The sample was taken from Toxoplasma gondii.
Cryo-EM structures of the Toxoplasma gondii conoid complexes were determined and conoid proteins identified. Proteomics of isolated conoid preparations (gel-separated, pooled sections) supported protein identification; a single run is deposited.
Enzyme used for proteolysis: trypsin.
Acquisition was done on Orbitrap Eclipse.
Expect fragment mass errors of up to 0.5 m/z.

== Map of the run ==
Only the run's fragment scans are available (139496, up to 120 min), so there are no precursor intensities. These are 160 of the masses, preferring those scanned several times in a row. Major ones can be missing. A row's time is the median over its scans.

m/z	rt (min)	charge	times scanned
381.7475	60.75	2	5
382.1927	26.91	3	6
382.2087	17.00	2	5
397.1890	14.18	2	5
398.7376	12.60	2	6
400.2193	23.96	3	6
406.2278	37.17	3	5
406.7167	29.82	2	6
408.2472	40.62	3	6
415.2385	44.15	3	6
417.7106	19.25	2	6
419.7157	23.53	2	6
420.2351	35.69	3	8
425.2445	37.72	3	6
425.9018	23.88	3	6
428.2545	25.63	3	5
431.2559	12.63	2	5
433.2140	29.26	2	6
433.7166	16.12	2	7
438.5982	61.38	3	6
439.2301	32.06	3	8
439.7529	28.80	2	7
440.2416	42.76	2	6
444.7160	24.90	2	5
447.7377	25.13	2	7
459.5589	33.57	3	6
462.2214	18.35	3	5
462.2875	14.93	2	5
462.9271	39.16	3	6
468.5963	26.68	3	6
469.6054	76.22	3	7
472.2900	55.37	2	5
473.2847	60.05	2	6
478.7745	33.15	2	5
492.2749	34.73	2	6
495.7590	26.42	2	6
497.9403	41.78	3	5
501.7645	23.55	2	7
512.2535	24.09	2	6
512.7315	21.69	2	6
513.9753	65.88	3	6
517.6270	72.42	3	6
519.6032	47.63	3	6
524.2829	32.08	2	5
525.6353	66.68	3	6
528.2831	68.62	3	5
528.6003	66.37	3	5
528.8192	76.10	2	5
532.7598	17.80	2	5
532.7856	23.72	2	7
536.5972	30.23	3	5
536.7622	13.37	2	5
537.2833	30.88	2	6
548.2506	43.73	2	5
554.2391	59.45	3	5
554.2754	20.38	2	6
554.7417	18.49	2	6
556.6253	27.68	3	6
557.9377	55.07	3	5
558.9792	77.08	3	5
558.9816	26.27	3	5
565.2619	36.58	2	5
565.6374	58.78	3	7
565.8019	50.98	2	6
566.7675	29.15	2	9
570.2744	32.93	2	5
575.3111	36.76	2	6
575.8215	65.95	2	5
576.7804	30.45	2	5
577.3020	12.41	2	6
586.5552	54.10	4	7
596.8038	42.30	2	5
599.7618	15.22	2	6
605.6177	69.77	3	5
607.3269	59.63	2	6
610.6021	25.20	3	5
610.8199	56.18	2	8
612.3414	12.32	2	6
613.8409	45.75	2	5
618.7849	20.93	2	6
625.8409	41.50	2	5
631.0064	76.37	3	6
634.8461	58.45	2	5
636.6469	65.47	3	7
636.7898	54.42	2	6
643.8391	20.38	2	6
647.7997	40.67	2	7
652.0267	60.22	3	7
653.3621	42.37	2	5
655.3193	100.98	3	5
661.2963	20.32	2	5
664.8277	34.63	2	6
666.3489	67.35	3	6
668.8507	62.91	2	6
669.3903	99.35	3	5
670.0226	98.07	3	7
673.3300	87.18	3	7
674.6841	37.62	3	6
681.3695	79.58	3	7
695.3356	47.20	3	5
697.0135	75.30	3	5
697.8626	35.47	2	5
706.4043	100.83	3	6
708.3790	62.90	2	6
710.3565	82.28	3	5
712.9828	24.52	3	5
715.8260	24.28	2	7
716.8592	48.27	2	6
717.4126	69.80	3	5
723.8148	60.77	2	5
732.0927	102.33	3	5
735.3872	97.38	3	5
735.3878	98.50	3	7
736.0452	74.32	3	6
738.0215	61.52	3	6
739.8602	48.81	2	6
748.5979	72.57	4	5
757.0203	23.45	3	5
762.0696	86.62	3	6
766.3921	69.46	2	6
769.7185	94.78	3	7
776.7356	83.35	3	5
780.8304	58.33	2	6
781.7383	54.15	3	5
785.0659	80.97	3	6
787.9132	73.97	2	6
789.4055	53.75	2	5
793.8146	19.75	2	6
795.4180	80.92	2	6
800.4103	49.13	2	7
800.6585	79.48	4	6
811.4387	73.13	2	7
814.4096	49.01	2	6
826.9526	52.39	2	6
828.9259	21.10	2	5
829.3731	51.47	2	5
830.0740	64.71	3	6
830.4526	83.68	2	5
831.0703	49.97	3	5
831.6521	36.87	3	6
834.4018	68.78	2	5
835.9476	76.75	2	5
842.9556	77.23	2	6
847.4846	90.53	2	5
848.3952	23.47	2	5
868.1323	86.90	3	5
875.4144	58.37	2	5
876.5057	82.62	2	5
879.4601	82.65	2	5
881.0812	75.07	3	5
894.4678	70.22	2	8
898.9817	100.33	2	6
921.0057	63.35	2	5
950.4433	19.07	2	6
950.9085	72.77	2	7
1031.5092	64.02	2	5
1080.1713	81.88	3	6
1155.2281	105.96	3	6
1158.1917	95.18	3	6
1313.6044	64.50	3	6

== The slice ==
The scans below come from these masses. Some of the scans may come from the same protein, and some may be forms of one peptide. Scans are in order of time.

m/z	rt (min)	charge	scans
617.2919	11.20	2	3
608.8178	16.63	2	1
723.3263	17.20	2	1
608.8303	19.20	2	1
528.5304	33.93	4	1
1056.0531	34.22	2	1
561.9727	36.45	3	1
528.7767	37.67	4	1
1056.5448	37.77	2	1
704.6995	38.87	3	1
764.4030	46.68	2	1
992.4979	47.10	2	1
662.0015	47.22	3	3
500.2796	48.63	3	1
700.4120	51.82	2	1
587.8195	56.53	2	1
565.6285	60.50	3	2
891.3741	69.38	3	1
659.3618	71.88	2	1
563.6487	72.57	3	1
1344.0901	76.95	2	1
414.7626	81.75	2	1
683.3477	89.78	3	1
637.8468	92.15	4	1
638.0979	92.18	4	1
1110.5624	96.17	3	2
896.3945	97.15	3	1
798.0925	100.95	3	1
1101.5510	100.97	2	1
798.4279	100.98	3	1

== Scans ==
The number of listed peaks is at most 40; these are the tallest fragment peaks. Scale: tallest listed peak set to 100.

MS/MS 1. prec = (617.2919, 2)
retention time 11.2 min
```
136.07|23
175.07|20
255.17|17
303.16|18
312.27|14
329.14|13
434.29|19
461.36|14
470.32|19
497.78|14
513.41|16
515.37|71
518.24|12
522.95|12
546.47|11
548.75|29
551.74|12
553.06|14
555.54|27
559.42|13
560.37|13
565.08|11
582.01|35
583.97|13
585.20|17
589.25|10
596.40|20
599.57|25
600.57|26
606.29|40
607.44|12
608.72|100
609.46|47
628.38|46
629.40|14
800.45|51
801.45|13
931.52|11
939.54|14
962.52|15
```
Peak assignments:
- y1, 175.07
- y3, 329.14
- y6, 628.38
- y8, 800.45
- y10++, 560.37
- b4, 434.29
- b6, 606.29
- b10, 962.52
- y2-NH3, 255.17
- y3-NH3, 312.27
- y9-NH3, 939.54
- b6-NH3, 589.25
- precursor-H2O++, 608.72
- immonium Y, 136.07
- b6 13C, 607.44
- y6 13C, 629.40
- y8 13C, 801.45
Putative peptide: GGYRGDGNQGPR (confidence 0.99)

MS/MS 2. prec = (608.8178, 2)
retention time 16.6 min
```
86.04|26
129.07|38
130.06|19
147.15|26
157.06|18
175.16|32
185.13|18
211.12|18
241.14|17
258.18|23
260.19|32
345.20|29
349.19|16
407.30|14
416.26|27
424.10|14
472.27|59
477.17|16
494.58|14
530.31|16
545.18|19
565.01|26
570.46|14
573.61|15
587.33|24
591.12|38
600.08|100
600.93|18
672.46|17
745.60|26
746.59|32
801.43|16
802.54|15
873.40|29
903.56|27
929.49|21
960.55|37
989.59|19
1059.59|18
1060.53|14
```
Peak assignments:
- y1, 175.16
- y3, 416.26
- y6, 745.60
- y8, 989.59
- y9++, 573.61
- b4, 472.27
- b6, 672.46
- b7, 801.43
- b8, 929.49
- y1-H2O, 157.06
- b2-NH3, 211.12
- precursor-H2O++, 600.08
- immonium L/I, 86.04
Putative peptide: AREDTVEQLR (confidence 0.99)

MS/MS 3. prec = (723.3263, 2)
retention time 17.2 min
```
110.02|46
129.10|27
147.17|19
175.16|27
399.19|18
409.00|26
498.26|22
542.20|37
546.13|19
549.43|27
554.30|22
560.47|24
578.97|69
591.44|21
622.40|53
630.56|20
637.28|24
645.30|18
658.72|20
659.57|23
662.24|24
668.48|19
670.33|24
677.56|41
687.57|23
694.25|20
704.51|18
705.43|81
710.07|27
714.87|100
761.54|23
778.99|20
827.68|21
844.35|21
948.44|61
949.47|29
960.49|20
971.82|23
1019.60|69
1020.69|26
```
Peak assignments:
- y5, 560.47
- y6, 659.57
- y8, 948.44
- y9, 1019.60
- y10++, 578.97
- y11++, 622.40
- b5, 498.26
- a4, 399.19
- y1 or a2, 175.16
- immonium H, 110.02
- y8 13C, 949.47
- y9 13C, 1020.69
Putative peptide: SDSHAC(cam)EVLSQGR (confidence 0.99)

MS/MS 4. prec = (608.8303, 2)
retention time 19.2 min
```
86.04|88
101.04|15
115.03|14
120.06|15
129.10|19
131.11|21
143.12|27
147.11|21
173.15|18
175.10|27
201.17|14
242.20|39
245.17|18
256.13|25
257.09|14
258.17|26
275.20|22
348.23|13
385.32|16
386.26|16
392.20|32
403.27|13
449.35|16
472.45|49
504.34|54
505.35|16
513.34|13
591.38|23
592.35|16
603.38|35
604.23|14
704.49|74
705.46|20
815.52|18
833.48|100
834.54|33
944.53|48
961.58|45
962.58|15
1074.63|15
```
Peak assignments:
- y1, 147.11
- y2, 275.20
- y3, 403.27
- y4, 504.34
- y5, 603.38
- y6, 704.49
- y7, 833.48
- y8, 961.58
- y9, 1074.63
- b2, 143.12
- b3, 256.13
- b5, 513.34
- y1-H2O, 129.10
- y2-NH3, 258.17
- y3-H2O, 385.32
- y7-H2O, 815.52
- y8-NH3, 944.53
- y8-H2O++, 472.45
- a2, 115.03
- immonium L/I, 86.04
- y4 13C, 505.35
- y5 13C, 604.23
- y6 13C, 705.46
- y7 13C, 834.54
- y8 13C, 962.58
Putative peptide: AALQETVTQQK (confidence 0.99)

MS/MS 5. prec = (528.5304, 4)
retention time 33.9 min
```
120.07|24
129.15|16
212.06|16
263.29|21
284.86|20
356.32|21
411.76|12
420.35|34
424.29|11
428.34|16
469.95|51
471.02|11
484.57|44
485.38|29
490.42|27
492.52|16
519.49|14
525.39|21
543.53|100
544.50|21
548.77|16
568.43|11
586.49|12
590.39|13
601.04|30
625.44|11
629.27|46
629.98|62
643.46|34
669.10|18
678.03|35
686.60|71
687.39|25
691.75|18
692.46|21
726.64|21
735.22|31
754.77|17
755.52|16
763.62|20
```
Peak assignments:
- y3, 428.34
- y4, 525.39
- y4++, 263.29
- y6++, 356.32
- y8++, 469.95
- y10++, 601.04
- y11++, 629.27
- y12++, 686.60
- y13++, 735.22
- y13+++, 490.42
- y14++, 763.62
- b6, 586.49
- b7, 643.46
- b6-H2O, 568.43
- b7-H2O, 625.44
- y7++ or y11+++, 420.35
- immonium F, 120.07
Putative peptide: KAVSVTGPNGDFVQGEPRPR (confidence 0.99)

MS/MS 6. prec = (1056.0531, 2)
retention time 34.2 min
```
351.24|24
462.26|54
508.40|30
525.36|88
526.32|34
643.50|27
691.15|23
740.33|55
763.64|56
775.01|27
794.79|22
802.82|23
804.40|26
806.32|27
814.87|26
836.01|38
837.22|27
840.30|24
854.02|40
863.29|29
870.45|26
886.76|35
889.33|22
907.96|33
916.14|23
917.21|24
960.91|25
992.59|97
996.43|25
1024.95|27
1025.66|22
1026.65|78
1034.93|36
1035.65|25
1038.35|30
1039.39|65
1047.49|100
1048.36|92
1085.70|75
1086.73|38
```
Same neutral mass as scan 5, in a different charge state and at about the same time. Recurring here: that scan's b7, y4 and y14++.
Peak assignments:
- y4, 525.36
- y9, 1085.70
- y14++, 763.64
- b7, 643.50
- b8, 740.33
- b11, 1026.65
- precursor-H2O++, 1047.49
- y4 13C, 526.32
- y9 13C, 1086.73
Putative peptide: KAVSVTGPNGDFVQGEPRPR (confidence 0.90)

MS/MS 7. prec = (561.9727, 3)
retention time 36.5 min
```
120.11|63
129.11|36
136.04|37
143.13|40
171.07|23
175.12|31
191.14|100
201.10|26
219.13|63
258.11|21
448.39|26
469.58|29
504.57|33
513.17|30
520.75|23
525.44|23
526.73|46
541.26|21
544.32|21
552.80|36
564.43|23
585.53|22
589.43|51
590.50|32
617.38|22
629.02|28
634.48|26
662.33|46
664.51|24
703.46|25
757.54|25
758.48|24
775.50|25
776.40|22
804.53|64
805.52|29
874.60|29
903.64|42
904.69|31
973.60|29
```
Peak assignments:
- y1, 175.12
- y9, 874.60
- y10, 973.60
- y12++, 585.53
- y13++, 629.02
- y14++, 664.51
- y16++, 757.54
- b2, 171.07
- a2, 143.13
- a3 or b6++, 258.11
Putative peptide: AVDAASPVVSGELGAGKR (confidence 0.90)

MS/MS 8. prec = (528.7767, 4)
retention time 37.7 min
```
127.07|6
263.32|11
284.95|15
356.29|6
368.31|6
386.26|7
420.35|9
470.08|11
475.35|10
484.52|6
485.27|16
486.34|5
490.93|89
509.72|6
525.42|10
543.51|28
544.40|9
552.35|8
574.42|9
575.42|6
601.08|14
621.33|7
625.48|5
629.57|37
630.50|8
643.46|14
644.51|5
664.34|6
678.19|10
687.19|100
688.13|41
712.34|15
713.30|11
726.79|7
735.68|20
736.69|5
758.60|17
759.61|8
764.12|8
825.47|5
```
Relative to scan 5, this peptide measures about 0.99 Da heavier. Shared peaks include that scan's b7, y4, y4++, y6++, y8++, y10++, y11++ and y13++.
Peak assignments:
- y4, 525.42
- y4++, 263.32
- y6++, 356.29
- y8++, 470.08
- y10++, 601.08
- y11++, 629.57
- y12++, 687.19
- y13++, 735.68
- y13+++, 490.93
- y14++, 764.12
- y14+++, 509.72
- b4, 386.26
- b5, 485.27
- b7, 643.46
- b4-H2O, 368.31
- b7-H2O, 625.48
- y7++ or y11+++, 420.35
- y9++ or y15+++, 543.51
- b5 13C, 486.34
- b7 13C, 644.51
Putative peptide: KAVSVTGPN(deam)GDFVQGEPRPR (confidence 0.85)

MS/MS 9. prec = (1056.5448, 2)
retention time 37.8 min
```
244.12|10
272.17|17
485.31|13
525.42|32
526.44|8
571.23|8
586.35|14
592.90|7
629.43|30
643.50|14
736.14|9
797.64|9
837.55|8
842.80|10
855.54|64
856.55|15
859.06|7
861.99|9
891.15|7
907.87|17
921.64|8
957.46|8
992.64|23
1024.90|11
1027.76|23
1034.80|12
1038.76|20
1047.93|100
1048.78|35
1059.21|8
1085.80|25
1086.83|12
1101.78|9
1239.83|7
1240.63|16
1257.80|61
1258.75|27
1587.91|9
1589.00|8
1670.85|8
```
The same neutral mass as scan 8, at another charge and at about the same time. The peaks in common include scan 8's b5, b7, y4 and y11++.
Peak assignments:
- y2, 272.17
- y4, 525.42
- y9, 1085.80
- y11, 1257.80
- y11++, 629.43
- y17++, 907.87
- y18++, 957.46
- y19++, 992.64
- b5, 485.31
- b6, 586.35
- b7, 643.50
- b9, 855.54
- b11, 1027.76
- b16, 1587.91
- y8-NH3, 921.64
- y11-H2O, 1239.83
- y11-NH3, 1240.63
- b9-H2O, 837.55
- precursor-H2O++, 1047.93
- y4 13C, 526.44
- b9 13C, 856.55
- y9 13C, 1086.83
- y11 13C, 1258.75
- b16 13C, 1589.00
Putative peptide: KAVSVTGPN(deam)GDFVQGEPRPR (confidence 0.99)

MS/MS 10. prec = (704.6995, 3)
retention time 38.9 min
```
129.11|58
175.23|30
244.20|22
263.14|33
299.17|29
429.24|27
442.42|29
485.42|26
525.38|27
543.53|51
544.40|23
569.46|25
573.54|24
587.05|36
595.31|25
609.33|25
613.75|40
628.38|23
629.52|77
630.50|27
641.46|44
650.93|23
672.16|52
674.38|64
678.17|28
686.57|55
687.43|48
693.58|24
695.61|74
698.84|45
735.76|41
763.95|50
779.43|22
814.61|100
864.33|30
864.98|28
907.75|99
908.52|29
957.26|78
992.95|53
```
The same neutral mass as scan 8, in a different charge state. Shared peaks include scan 8's b5, y4, y4++, y11++, y13++ and y14++.
Peak assignments:
- y1, 175.23
- y4, 525.38
- y4++, 263.14
- y11++, 629.52
- y13++, 735.76
- y14++, 763.95
- y15++, 814.61
- y16++, 864.33
- y17++, 907.75
- y18++, 957.26
- y19++, 992.95
- b3, 299.17
- b5, 485.42
- b6-NH3, 569.46
- b13-H2O++, 628.38
- y15+++ or y9++, 543.53
- precursor-H2O+++, 698.84
Putative peptide: KAVSVTGPN(deam)GDFVQGEPRPR (confidence 0.90)

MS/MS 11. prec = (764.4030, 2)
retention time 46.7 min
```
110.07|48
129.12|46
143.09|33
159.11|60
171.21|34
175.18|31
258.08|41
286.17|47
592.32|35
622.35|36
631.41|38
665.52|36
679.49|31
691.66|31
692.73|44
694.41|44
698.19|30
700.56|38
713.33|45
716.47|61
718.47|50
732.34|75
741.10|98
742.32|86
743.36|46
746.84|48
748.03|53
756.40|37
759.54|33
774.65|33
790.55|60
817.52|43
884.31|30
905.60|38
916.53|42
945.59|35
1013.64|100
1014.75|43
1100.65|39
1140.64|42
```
Compared with scan 7, this peptide measures about 156.10 Da lighter. Recurring here: scan 7's b2. Shifted by that mass, divided by the ion's charge: scan 7's y9 to 718.47 (y8 here), y10 to 817.52 (y9 here), y16++ to 679.49 (y15++ here).
Peak assignments:
- y7, 631.41
- y8, 718.47
- y9, 817.52
- y10, 916.53
- y11, 1013.64
- y12, 1100.65
- y15++, 679.49
- b2, 171.21
- b3, 286.17
- y1-H2O, 129.12
- a2, 143.09
- y11 13C, 1014.75
Putative peptide: AVDAASPVVSGELGAGK (confidence 0.99)

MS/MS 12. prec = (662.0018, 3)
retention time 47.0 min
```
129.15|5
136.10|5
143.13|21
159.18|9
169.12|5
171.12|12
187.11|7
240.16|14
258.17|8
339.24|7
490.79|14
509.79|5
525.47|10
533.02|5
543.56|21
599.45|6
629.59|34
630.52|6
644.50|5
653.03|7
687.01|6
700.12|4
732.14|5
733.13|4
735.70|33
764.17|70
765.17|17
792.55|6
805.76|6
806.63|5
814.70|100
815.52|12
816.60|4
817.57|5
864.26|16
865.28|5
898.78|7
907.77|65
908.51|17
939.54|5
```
Against scan 9, the neutral mass is about 128.09 Da lighter. Recurring here: that scan's y4, y11++ and y17++.
Peak assignments:
- y4, 525.47
- y11++, 629.59
- y12++, 687.01
- y13++, 735.70
- y13+++, 490.79
- y14++, 764.17
- y14+++, 509.79
- y15++, 814.70
- y16++, 864.26
- y17++, 907.77
- b2, 171.12
- b3, 258.17
- b3-H2O, 240.16
- b4-H2O, 339.24
- a2, 143.13
- y9++ or y15+++, 543.56
Putative peptide: AVSVTGPN(deam)GDFVQGEPRPR (confidence 0.85); alternatively AVSVTGPNGDFVQ(deam)GEPRPR (confidence 0.10)

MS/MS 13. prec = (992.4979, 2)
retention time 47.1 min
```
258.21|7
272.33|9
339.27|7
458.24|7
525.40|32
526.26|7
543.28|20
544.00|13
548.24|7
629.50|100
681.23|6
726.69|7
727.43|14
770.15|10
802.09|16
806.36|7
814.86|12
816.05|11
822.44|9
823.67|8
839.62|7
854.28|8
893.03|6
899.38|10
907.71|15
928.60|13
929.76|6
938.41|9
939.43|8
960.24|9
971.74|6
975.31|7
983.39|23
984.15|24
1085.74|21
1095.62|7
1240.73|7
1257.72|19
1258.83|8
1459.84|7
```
Same neutral mass as scan 12, at another charge and at about the same time. Recurring here: scan 12's b3, y4, y11++, y15++ and y17++.
Peak assignments:
- y2, 272.33
- y4, 525.40
- y7, 839.62
- y8, 938.41
- y9, 1085.74
- y9++, 543.28
- y11, 1257.72
- y11++, 629.50
- y15++, 814.86
- y17++, 907.71
- b3, 258.21
- b5, 458.24
- b8, 727.43
- b10, 899.38
- b15, 1459.84
- y7-NH3, 822.44
- y11-NH3, 1240.73
- b4-H2O, 339.27
- precursor-H2O++, 983.39
- y4 13C, 526.26
- y11 13C, 1258.83
Putative peptide: AVSVTGPN(deam)GDFVQGEPRPR (confidence 0.99)

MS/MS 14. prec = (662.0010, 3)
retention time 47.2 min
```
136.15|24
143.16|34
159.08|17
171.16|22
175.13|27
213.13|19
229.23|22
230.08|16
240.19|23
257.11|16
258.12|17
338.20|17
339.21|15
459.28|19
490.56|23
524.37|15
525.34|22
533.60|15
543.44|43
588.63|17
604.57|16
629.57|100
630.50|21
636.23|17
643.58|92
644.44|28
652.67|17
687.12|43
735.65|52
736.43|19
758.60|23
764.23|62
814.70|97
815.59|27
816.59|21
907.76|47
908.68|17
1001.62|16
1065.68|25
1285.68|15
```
The same neutral mass as scan 13, at another charge and at about the same time. The peaks in common include scan 13's b3, y4, y11++, y15++ and y17++.
Peak assignments:
- y1, 175.13
- y4, 525.34
- y11++, 629.57
- y12++, 687.12
- y13++, 735.65
- y14++, 764.23
- y15++, 814.70
- y17++, 907.76
- b2, 171.16
- b3, 258.12
- y5-H2O, 636.23
- b3-H2O, 240.19
- a2, 143.16
- y9++ or y15+++, 543.44
Putative peptide: AVSVTGPN(deam)GDFVQGEPRPR (confidence 0.90)

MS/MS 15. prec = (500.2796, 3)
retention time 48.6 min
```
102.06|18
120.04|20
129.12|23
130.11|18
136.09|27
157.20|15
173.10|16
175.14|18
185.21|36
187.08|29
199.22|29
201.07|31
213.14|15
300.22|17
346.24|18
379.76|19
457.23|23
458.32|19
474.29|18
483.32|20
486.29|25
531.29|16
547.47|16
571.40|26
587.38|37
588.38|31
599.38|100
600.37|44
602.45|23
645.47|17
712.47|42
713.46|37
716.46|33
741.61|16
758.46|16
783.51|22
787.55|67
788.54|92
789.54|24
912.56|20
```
Peak assignments:
- y3, 346.24
- y4, 474.29
- y5, 587.38
- y6, 716.46
- y7, 787.55
- b4, 486.29
- b5, 599.38
- b5++, 300.22
- b6, 712.47
- b7, 783.51
- b8, 912.56
- y1-H2O, 129.12
- a1, 102.06
- a5, 571.40
- b5 13C, 600.37
Putative peptide: EREALLAELQAQK (confidence 0.95)

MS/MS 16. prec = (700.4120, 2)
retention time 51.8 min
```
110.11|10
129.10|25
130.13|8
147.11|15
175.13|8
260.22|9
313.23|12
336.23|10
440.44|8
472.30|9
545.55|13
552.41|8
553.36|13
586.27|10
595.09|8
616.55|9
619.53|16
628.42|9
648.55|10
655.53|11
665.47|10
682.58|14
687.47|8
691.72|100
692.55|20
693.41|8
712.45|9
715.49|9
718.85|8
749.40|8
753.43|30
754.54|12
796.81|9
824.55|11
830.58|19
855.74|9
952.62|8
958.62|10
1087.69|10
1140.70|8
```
Peak assignments:
- y1, 147.11
- y2, 260.22
- y5, 545.55
- y6, 616.55
- y7, 715.49
- y8, 830.58
- y9, 958.62
- y10, 1087.69
- b3, 313.23
- b11, 1140.70
- y1-H2O, 129.10
- b5-H2O, 552.41
- b5-NH3, 553.36
- precursor-H2O++, 691.72
Putative peptide: QALEKDVAALTLK (confidence 0.99)

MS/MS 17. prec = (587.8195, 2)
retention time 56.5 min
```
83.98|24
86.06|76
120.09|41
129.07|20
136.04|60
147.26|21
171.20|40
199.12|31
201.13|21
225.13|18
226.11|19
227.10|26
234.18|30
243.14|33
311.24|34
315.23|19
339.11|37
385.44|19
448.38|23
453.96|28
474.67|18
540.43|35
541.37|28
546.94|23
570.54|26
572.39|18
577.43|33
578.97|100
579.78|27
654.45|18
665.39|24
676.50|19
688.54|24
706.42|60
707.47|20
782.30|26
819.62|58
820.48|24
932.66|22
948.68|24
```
Peak assignments:
- y1, 147.26
- y2, 234.18
- y4, 448.38
- y5, 577.43
- y6, 706.42
- y7, 819.62
- y8, 932.66
- b2, 243.14
- y1-H2O, 129.07
- b2-H2O, 225.13
- b2-NH3, 226.11
- precursor-H2O++, 578.97
- immonium L/I, 86.06
- y6 13C, 707.47
- y7 13C, 820.48
Putative peptide: QNILEETLSK (confidence 0.99)

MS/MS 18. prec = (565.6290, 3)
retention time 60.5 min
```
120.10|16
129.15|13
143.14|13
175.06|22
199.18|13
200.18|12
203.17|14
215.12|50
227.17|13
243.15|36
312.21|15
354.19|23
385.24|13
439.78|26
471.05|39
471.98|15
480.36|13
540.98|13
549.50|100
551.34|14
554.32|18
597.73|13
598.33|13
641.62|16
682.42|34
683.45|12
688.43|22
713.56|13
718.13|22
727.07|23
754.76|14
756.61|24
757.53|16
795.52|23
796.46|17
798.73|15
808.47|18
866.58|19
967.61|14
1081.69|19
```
Peak assignments:
- y1, 175.06
- y2, 312.21
- y4, 554.32
- y5, 682.42
- y6, 795.52
- y7, 866.58
- y8, 967.61
- y9, 1081.69
- y10++, 598.33
- y12++, 727.07
- b2, 243.15
- y12-H2O++, 718.13
- b3-H2O, 354.19
- a2, 215.12
- y5 13C, 683.45
Putative peptide: LEEELNTAIQEIHR (confidence 0.99)

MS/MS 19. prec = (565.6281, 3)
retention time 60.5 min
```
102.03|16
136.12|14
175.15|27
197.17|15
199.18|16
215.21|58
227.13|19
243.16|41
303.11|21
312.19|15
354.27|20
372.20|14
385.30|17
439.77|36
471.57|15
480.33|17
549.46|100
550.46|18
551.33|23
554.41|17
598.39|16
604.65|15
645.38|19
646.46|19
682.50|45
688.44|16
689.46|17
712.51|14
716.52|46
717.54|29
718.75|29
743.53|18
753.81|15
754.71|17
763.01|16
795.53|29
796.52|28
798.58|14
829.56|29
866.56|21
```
The same precursor as scan 18 and at about the same time. Recurring here: that scan's b2, y1, y2, y4, y5, y6 and y7.
Peak assignments:
- y1, 175.15
- y2, 312.19
- y4, 554.41
- y5, 682.50
- y6, 795.53
- y7, 866.56
- b2, 243.16
- b3, 372.20
- b7, 829.56
- b3-H2O, 354.27
- a2, 215.21
Putative peptide: LEEELNTAIQEIHR (confidence 0.99)

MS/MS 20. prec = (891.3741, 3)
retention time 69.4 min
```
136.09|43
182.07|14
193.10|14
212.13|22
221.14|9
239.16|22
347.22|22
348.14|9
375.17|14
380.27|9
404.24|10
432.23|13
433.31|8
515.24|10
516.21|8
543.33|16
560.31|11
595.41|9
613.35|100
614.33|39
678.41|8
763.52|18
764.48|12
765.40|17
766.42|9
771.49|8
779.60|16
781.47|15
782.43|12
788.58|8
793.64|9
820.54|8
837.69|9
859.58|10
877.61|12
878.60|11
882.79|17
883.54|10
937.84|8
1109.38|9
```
Peak assignments:
- y1, 182.07
- y2, 239.16
- y6, 613.35
- y8, 781.47
- b2, 221.14
- b4, 375.17
- b6, 560.31
- b12, 1109.38
- b16++, 779.60
- b6-NH3, 543.33
- a2, 193.10
- a4, 347.22
- immonium Y, 136.09
- y6 13C, 614.33
Putative peptide: YGGPNAGGYNTGYNNGYGNPAPGGYGY (confidence 0.90)

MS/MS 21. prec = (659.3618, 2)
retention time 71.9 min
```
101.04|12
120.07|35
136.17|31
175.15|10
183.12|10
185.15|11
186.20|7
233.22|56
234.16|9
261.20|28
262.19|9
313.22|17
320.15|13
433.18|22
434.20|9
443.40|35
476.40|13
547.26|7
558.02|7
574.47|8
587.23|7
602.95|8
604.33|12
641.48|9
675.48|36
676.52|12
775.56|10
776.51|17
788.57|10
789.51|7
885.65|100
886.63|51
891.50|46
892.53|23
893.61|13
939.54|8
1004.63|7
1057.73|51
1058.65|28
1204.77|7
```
Peak assignments:
- y1, 175.15
- y4, 476.40
- y5, 604.33
- y6, 675.48
- y7, 788.57
- y8, 885.65
- y8++, 443.40
- y10, 1057.73
- y11, 1204.77
- y11++, 602.95
- b2, 261.20
- b4, 433.18
- y5-NH3, 587.23
- a2, 233.22
- immonium F, 120.07
- b4 13C, 434.20
- y6 13C, 676.52
- y8 13C, 886.63
- y10 13C, 1058.65
Putative peptide: LFGDPIAQSLTR (confidence 0.99)

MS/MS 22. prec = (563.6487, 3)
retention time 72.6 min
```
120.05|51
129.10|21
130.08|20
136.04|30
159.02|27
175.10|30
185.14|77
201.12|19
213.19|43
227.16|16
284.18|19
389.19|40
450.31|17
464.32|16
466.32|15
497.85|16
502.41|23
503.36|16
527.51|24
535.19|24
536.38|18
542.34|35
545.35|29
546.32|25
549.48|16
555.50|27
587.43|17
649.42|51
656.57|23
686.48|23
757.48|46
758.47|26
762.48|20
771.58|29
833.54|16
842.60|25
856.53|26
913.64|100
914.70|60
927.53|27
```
Peak assignments:
- y4, 389.19
- y5, 502.41
- y6, 649.42
- y7, 762.48
- y8, 833.54
- y12++, 587.43
- b8, 686.48
- b9, 757.48
- b10, 856.53
- b11, 927.53
- b11++, 464.32
- immonium F, 120.05
- b9 13C, 758.47
Putative peptide: KGSGEGIGAVAIFLGQGK (confidence 0.99)

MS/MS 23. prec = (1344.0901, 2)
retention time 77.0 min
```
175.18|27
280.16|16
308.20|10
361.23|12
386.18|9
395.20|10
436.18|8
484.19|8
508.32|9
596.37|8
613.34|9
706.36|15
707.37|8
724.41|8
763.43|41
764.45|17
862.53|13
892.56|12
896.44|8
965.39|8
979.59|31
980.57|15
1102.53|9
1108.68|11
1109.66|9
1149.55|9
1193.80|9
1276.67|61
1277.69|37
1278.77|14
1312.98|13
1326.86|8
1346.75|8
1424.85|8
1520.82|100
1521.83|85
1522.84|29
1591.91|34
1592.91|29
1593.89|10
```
Peak assignments:
- y1, 175.18
- y3, 361.23
- y4, 508.32
- y7, 763.43
- y8, 892.56
- y9, 979.59
- y10, 1108.68
- y12, 1276.67
- y14, 1520.82
- y15, 1591.91
- b2, 308.20
- b3, 395.20
- b6, 596.37
- b7, 724.41
- b9, 896.44
- b10-H2O, 965.39
- b12-H2O, 1149.55
- a2, 280.16
- b7-H2O or y6, 706.36
- y7 13C, 764.45
- y9 13C, 980.57
- y10 13C, 1109.66
- y12 13C, 1277.69
- y14 13C, 1521.83
- y15 13C, 1592.91
Putative peptide: C(cam)FSSGGQGDSLAPFPAESEGPTFADR (confidence 0.99)

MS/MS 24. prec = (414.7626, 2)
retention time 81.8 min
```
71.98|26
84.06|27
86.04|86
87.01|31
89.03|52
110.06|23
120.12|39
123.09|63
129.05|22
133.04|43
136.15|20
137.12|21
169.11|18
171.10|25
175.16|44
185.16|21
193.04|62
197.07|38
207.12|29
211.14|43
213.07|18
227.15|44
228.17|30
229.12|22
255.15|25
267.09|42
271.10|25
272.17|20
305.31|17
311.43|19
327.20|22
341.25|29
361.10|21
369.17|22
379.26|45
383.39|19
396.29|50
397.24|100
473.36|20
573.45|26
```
Peak assignments:
- y1, 175.16
- y4, 473.36
- y7++, 379.26
- b2, 129.05
- immonium V, 71.98
Putative peptide: AGVKARAR (confidence 0.85)

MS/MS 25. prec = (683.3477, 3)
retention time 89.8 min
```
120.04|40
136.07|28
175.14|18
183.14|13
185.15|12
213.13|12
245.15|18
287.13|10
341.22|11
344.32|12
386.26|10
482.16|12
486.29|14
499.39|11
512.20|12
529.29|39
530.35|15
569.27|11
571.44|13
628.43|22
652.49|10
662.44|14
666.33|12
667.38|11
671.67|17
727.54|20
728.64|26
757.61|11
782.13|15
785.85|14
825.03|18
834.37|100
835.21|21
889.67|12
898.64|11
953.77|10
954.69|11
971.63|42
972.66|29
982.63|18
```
Peak assignments:
- y1, 175.14
- y5, 529.29
- y6, 628.43
- y7, 727.54
- y9, 971.63
- y9++, 486.29
- b3, 287.13
- b4, 386.26
- b5, 499.39
- b12-H2O++, 652.49
- immonium F, 120.04
- y5 13C, 530.35
- y9 13C, 972.66
Putative peptide: SAQVIAEC(cam)AFPFVVPDAAR (confidence 0.90)

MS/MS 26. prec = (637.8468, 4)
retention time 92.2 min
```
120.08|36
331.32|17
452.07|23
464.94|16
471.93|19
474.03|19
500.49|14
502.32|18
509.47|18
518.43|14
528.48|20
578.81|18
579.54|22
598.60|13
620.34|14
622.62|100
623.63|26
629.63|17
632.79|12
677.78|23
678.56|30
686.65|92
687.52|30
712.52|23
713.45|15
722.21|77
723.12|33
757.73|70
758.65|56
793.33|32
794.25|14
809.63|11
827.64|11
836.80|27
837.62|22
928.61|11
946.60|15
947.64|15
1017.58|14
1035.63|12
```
Peak assignments:
- y2, 331.32
- y9++, 471.93
- y10++, 528.48
- y11++, 578.81
- y12++, 622.62
- y13++, 686.65
- y14++, 722.21
- y15++, 757.73
- y16++, 793.33
- y17++, 836.80
- b9, 1035.63
- b9++, 518.43
- y17-H2O++, 827.64
- b4-H2O, 502.32
- b8-H2O, 946.60
- b9-H2O, 1017.58
- immonium F, 120.08
Putative peptide: EFSRPLFSAAAQSTLAALAGIDRR (confidence 0.90)

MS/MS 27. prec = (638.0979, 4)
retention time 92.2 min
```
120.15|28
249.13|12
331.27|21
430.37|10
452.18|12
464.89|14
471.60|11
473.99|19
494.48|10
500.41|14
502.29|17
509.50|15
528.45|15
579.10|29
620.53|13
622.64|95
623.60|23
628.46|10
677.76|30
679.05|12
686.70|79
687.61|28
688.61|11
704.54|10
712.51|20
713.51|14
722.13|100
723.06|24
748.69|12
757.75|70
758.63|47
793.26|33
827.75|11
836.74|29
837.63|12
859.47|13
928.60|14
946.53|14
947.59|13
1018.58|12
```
Peak assignments:
- y2, 331.27
- y10++, 528.45
- y11++, 579.10
- y12++, 622.64
- y13++, 686.70
- y14++, 722.13
- y15++, 757.75
- y16++, 793.26
- y17++, 836.74
- b4-H2O, 502.29
- b7-H2O, 859.47
- b8-H2O, 946.53
- b9-NH3, 1018.58
- a2, 249.13
- immonium F, 120.15
Putative peptide: EFSRPLFSAAAQSTLAALAGIDRR with an M+1 precursor (confidence 0.90)

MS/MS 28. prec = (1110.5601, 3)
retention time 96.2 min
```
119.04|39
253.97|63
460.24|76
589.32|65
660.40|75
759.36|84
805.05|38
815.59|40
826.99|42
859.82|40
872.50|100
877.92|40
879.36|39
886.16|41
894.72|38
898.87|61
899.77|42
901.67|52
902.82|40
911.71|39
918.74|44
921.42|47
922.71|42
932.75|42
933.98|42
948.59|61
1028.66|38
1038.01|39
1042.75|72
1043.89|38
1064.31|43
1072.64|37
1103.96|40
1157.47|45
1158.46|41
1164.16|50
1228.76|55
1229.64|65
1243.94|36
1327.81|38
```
Peak assignments:
- y6, 589.32
- y7, 660.40
- y8, 759.36
- y9, 872.50
- y11, 1042.75
- y12, 1157.47
- y13, 1228.76
- y14, 1327.81
- y23++, 1064.31
- b27++, 1229.64
- y5 or b5, 460.24
- y11 13C, 1043.89
- y12 13C, 1158.46
Putative peptide: SLSTAVASPTAGC(cam)LGAAVGETTVADGLLVAEGGGNR (confidence 0.90)

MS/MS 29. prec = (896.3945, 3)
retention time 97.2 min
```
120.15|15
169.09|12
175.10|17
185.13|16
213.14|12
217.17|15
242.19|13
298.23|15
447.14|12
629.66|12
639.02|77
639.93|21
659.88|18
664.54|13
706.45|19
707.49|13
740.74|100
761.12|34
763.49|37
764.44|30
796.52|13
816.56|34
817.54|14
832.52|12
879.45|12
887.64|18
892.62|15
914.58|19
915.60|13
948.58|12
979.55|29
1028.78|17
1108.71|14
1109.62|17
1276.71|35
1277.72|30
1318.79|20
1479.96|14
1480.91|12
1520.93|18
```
The same neutral mass as scan 23, at another charge, but 20 min later. Shared peaks include that scan's y1, y7, y8, y9, y10, y12 and y14.
Peak assignments:
- y1, 175.10
- y6, 706.45
- y7, 763.49
- y8, 892.62
- y8++, 447.14
- y9, 979.55
- y10, 1108.71
- y12, 1276.71
- y12++, 639.02
- y14, 1520.93
- y14++, 761.12
- y15++, 796.52
- y17-H2O++, 887.64
- b9-NH3, 879.45
- immonium F, 120.15
- y12 13C, 1277.72
Putative peptide: C(cam)FSSGGQGDSLAPFPAESEGPTFADR (confidence 0.90)

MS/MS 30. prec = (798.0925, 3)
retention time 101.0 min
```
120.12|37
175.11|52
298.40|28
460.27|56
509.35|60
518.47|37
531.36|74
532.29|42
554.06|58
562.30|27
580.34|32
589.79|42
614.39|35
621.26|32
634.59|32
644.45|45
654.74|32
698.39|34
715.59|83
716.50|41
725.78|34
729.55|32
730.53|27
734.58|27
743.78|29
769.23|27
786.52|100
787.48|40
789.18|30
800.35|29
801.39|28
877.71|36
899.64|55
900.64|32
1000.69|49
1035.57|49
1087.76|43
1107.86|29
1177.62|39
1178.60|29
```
Relative to scan 26, the neutral mass is about 156.10 Da lighter. The peaks in common include scan 26's b9 and b9++. Shifted by that mass: scan 26's y2 to 175.11 (y1 here).
Peak assignments:
- y1, 175.11
- y4, 460.27
- y5, 531.36
- y6, 644.45
- y8, 786.52
- y9, 899.64
- y10, 1000.69
- y11, 1087.76
- b9, 1035.57
- b9++, 518.47
- b10++, 554.06
- b11, 1177.62
- b11++, 589.79
- immonium F, 120.12
- y8 13C, 787.48
- y9 13C, 900.64
- b11 13C, 1178.60
Putative peptide: EFSRPLFSAAAQSTLAALAGIDR (confidence 0.99)

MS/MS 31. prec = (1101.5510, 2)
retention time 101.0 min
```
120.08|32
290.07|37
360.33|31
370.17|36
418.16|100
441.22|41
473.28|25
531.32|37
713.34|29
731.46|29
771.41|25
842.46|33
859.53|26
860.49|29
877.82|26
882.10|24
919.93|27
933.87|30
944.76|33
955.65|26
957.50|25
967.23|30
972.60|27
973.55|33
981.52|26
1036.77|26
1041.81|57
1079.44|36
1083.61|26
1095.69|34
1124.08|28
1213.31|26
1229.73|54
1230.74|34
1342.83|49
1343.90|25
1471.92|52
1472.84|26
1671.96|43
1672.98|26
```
Peak assignments:
- y4, 360.33
- y5, 473.28
- y8, 859.53
- y9, 972.60
- y11, 1229.73
- y12, 1342.83
- y13, 1471.92
- y15, 1671.96
- y17++, 957.50
- b2, 290.07
- b3, 418.16
- b4, 531.32
- b7, 860.49
- b8, 973.55
- y10-NH3, 1083.61
- b6-H2O, 713.34
- b7-H2O, 842.46
- b6 or y7, 731.46
- b8-H2O or y9-NH3, 955.65
- y12 13C, 1343.90
- y13 13C, 1472.84
- y15 13C, 1672.98
Putative peptide: C(cam)EQLSLEIEQLQEELAAAK (confidence 0.99)

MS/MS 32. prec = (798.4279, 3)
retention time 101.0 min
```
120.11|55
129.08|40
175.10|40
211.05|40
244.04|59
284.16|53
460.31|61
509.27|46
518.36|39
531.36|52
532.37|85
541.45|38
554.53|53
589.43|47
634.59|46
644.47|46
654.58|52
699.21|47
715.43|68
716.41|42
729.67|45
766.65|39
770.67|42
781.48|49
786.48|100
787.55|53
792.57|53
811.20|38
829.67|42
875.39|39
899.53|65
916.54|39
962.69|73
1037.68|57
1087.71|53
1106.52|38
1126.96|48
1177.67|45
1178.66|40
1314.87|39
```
Peak assignments:
- y1, 175.10
- y4, 460.31
- y5, 531.36
- y6, 644.47
- y7, 715.43
- y8, 786.48
- y9, 899.53
- y11, 1087.71
- b9++, 518.36
- b10, 1106.52
- b11, 1177.67
- b11++, 589.43
- b17++, 875.39
- immonium F, 120.11
- y8 13C, 787.55
- b11 13C, 1178.66
Putative peptide: EFSRPLFSAAAQSTLAALAGIDR with an M+1 precursor (confidence 0.99)

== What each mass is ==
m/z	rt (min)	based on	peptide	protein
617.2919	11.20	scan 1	GGYRGDGNQGPR	Cold-shock DNA-binding domain-containing protein (S8GSM3)
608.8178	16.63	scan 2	AREDTVEQLR	Spindle assembly abnormal protein 6 N-terminal domain-containing protein (S8F1W0)
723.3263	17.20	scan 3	SDSHAC(cam)EVLSQGR	Spindle assembly abnormal protein 6 N-terminal domain-containing protein (S8F1W0)
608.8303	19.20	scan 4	AALQETVTQQK	Spindle assembly abnormal protein 6 N-terminal domain-containing protein (S8F1W0)
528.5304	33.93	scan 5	KAVSVTGPNGDFVQGEPRPR	Cold-shock DNA-binding domain-containing protein (S8GSM3)
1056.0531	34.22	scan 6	KAVSVTGPNGDFVQGEPRPR	Cold-shock DNA-binding domain-containing protein (S8GSM3)
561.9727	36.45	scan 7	AVDAASPVVSGELGAGKR	ARID/BRIGHT DNA binding domain-containing protein (S8ERL9)
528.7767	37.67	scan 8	KAVSVTGPN(deam)GDFVQGEPRPR	Cold-shock DNA-binding domain-containing protein (S8GSM3)
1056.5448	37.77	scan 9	KAVSVTGPN(deam)GDFVQGEPRPR	Cold-shock DNA-binding domain-containing protein (S8GSM3)
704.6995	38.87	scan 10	KAVSVTGPN(deam)GDFVQGEPRPR	Cold-shock DNA-binding domain-containing protein (S8GSM3)
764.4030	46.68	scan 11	AVDAASPVVSGELGAGK	ARID/BRIGHT DNA binding domain-containing protein (S8ERL9)
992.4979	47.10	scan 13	AVSVTGPN(deam)GDFVQGEPRPR	Cold-shock DNA-binding domain-containing protein (S8GSM3)
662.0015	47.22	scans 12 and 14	AVSVTGPN(deam)GDFVQGEPRPR	Cold-shock DNA-binding domain-containing protein (S8GSM3)
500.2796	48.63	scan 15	EREALLAELQAQK	Spindle assembly abnormal protein 6 N-terminal domain-containing protein (S8F1W0)
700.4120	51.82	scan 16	QALEKDVAALTLK	Spindle assembly abnormal protein 6 N-terminal domain-containing protein (S8F1W0)
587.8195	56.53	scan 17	QNILEETLSK	Uncharacterized protein (S8FA38)
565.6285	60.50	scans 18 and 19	LEEELNTAIQEIHR	Spindle assembly abnormal protein 6 N-terminal domain-containing protein (S8F1W0)
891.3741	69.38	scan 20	YGGPNAGGYNTGYNNGYGNPAPGGYGY	Cold-shock DNA-binding domain-containing protein (S8GSM3)
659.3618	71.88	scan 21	LFGDPIAQSLTR	Uncharacterized protein (S8FA38)
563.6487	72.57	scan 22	KGSGEGIGAVAIFLGQGK	ARID/BRIGHT DNA binding domain-containing protein (S8ERL9)
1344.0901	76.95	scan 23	C(cam)FSSGGQGDSLAPFPAESEGPTFADR	Spindle assembly abnormal protein 6 N-terminal domain-containing protein (S8F1W0)
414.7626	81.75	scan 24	AGVKARAR	Uncharacterized protein (S8FBB5)
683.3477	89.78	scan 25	SAQVIAEC(cam)AFPFVVPDAAR	ARID/BRIGHT DNA binding domain-containing protein (S8ERL9)
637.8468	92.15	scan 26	EFSRPLFSAAAQSTLAALAGIDRR	Spindle assembly abnormal protein 6 N-terminal domain-containing protein (S8F1W0)
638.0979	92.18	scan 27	EFSRPLFSAAAQSTLAALAGIDRR with an M+1 precursor	Spindle assembly abnormal protein 6 N-terminal domain-containing protein (S8F1W0)
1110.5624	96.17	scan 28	SLSTAVASPTAGC(cam)LGAAVGETTVADGLLVAEGGGNR	ARID/BRIGHT DNA binding domain-containing protein (S8ERL9)
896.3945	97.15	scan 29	C(cam)FSSGGQGDSLAPFPAESEGPTFADR	Spindle assembly abnormal protein 6 N-terminal domain-containing protein (S8F1W0)
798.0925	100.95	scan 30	EFSRPLFSAAAQSTLAALAGIDR	Spindle assembly abnormal protein 6 N-terminal domain-containing protein (S8F1W0)
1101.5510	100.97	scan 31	C(cam)EQLSLEIEQLQEELAAAK	Spindle assembly abnormal protein 6 N-terminal domain-containing protein (S8F1W0)
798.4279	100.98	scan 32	EFSRPLFSAAAQSTLAALAGIDR with an M+1 precursor	Spindle assembly abnormal protein 6 N-terminal domain-containing protein (S8F1W0)

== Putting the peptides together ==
- Scans 1, 5, 6, 8, 9, 10, 12, 13, 14 and 20: 4 peptides of Cold-shock DNA-binding domain-containing protein (TGME49_320600, S8GSM3). These scans cover residues 146-165 and 171-209 of its 209 residues.
- Scans 2, 3, 4, 15, 16, 18, 19, 23, 26, 27, 29, 30, 31 and 32: 10 peptides of Spindle assembly abnormal protein 6 N-terminal domain-containing protein (TGME49_306430, S8F1W0). These scans cover residues 799-822, 828-841, 868-880, 909-927, 1032-1078 and 1113-1138 of its 1150 residues.
- Scans 7, 11, 22, 25 and 28: 5 peptides of ARID/BRIGHT DNA binding domain-containing protein (TGME49_246170, S8ERL9). These scans cover residues 522-557, 759-776, 1918-1936 and 1967-1984 of its 2713 residues.
- Scans 17 and 21: 2 peptides of Uncharacterized protein (TGME49_254870, S8FA38). These scans cover residues 342-353 and 401-410 of its 428 residues.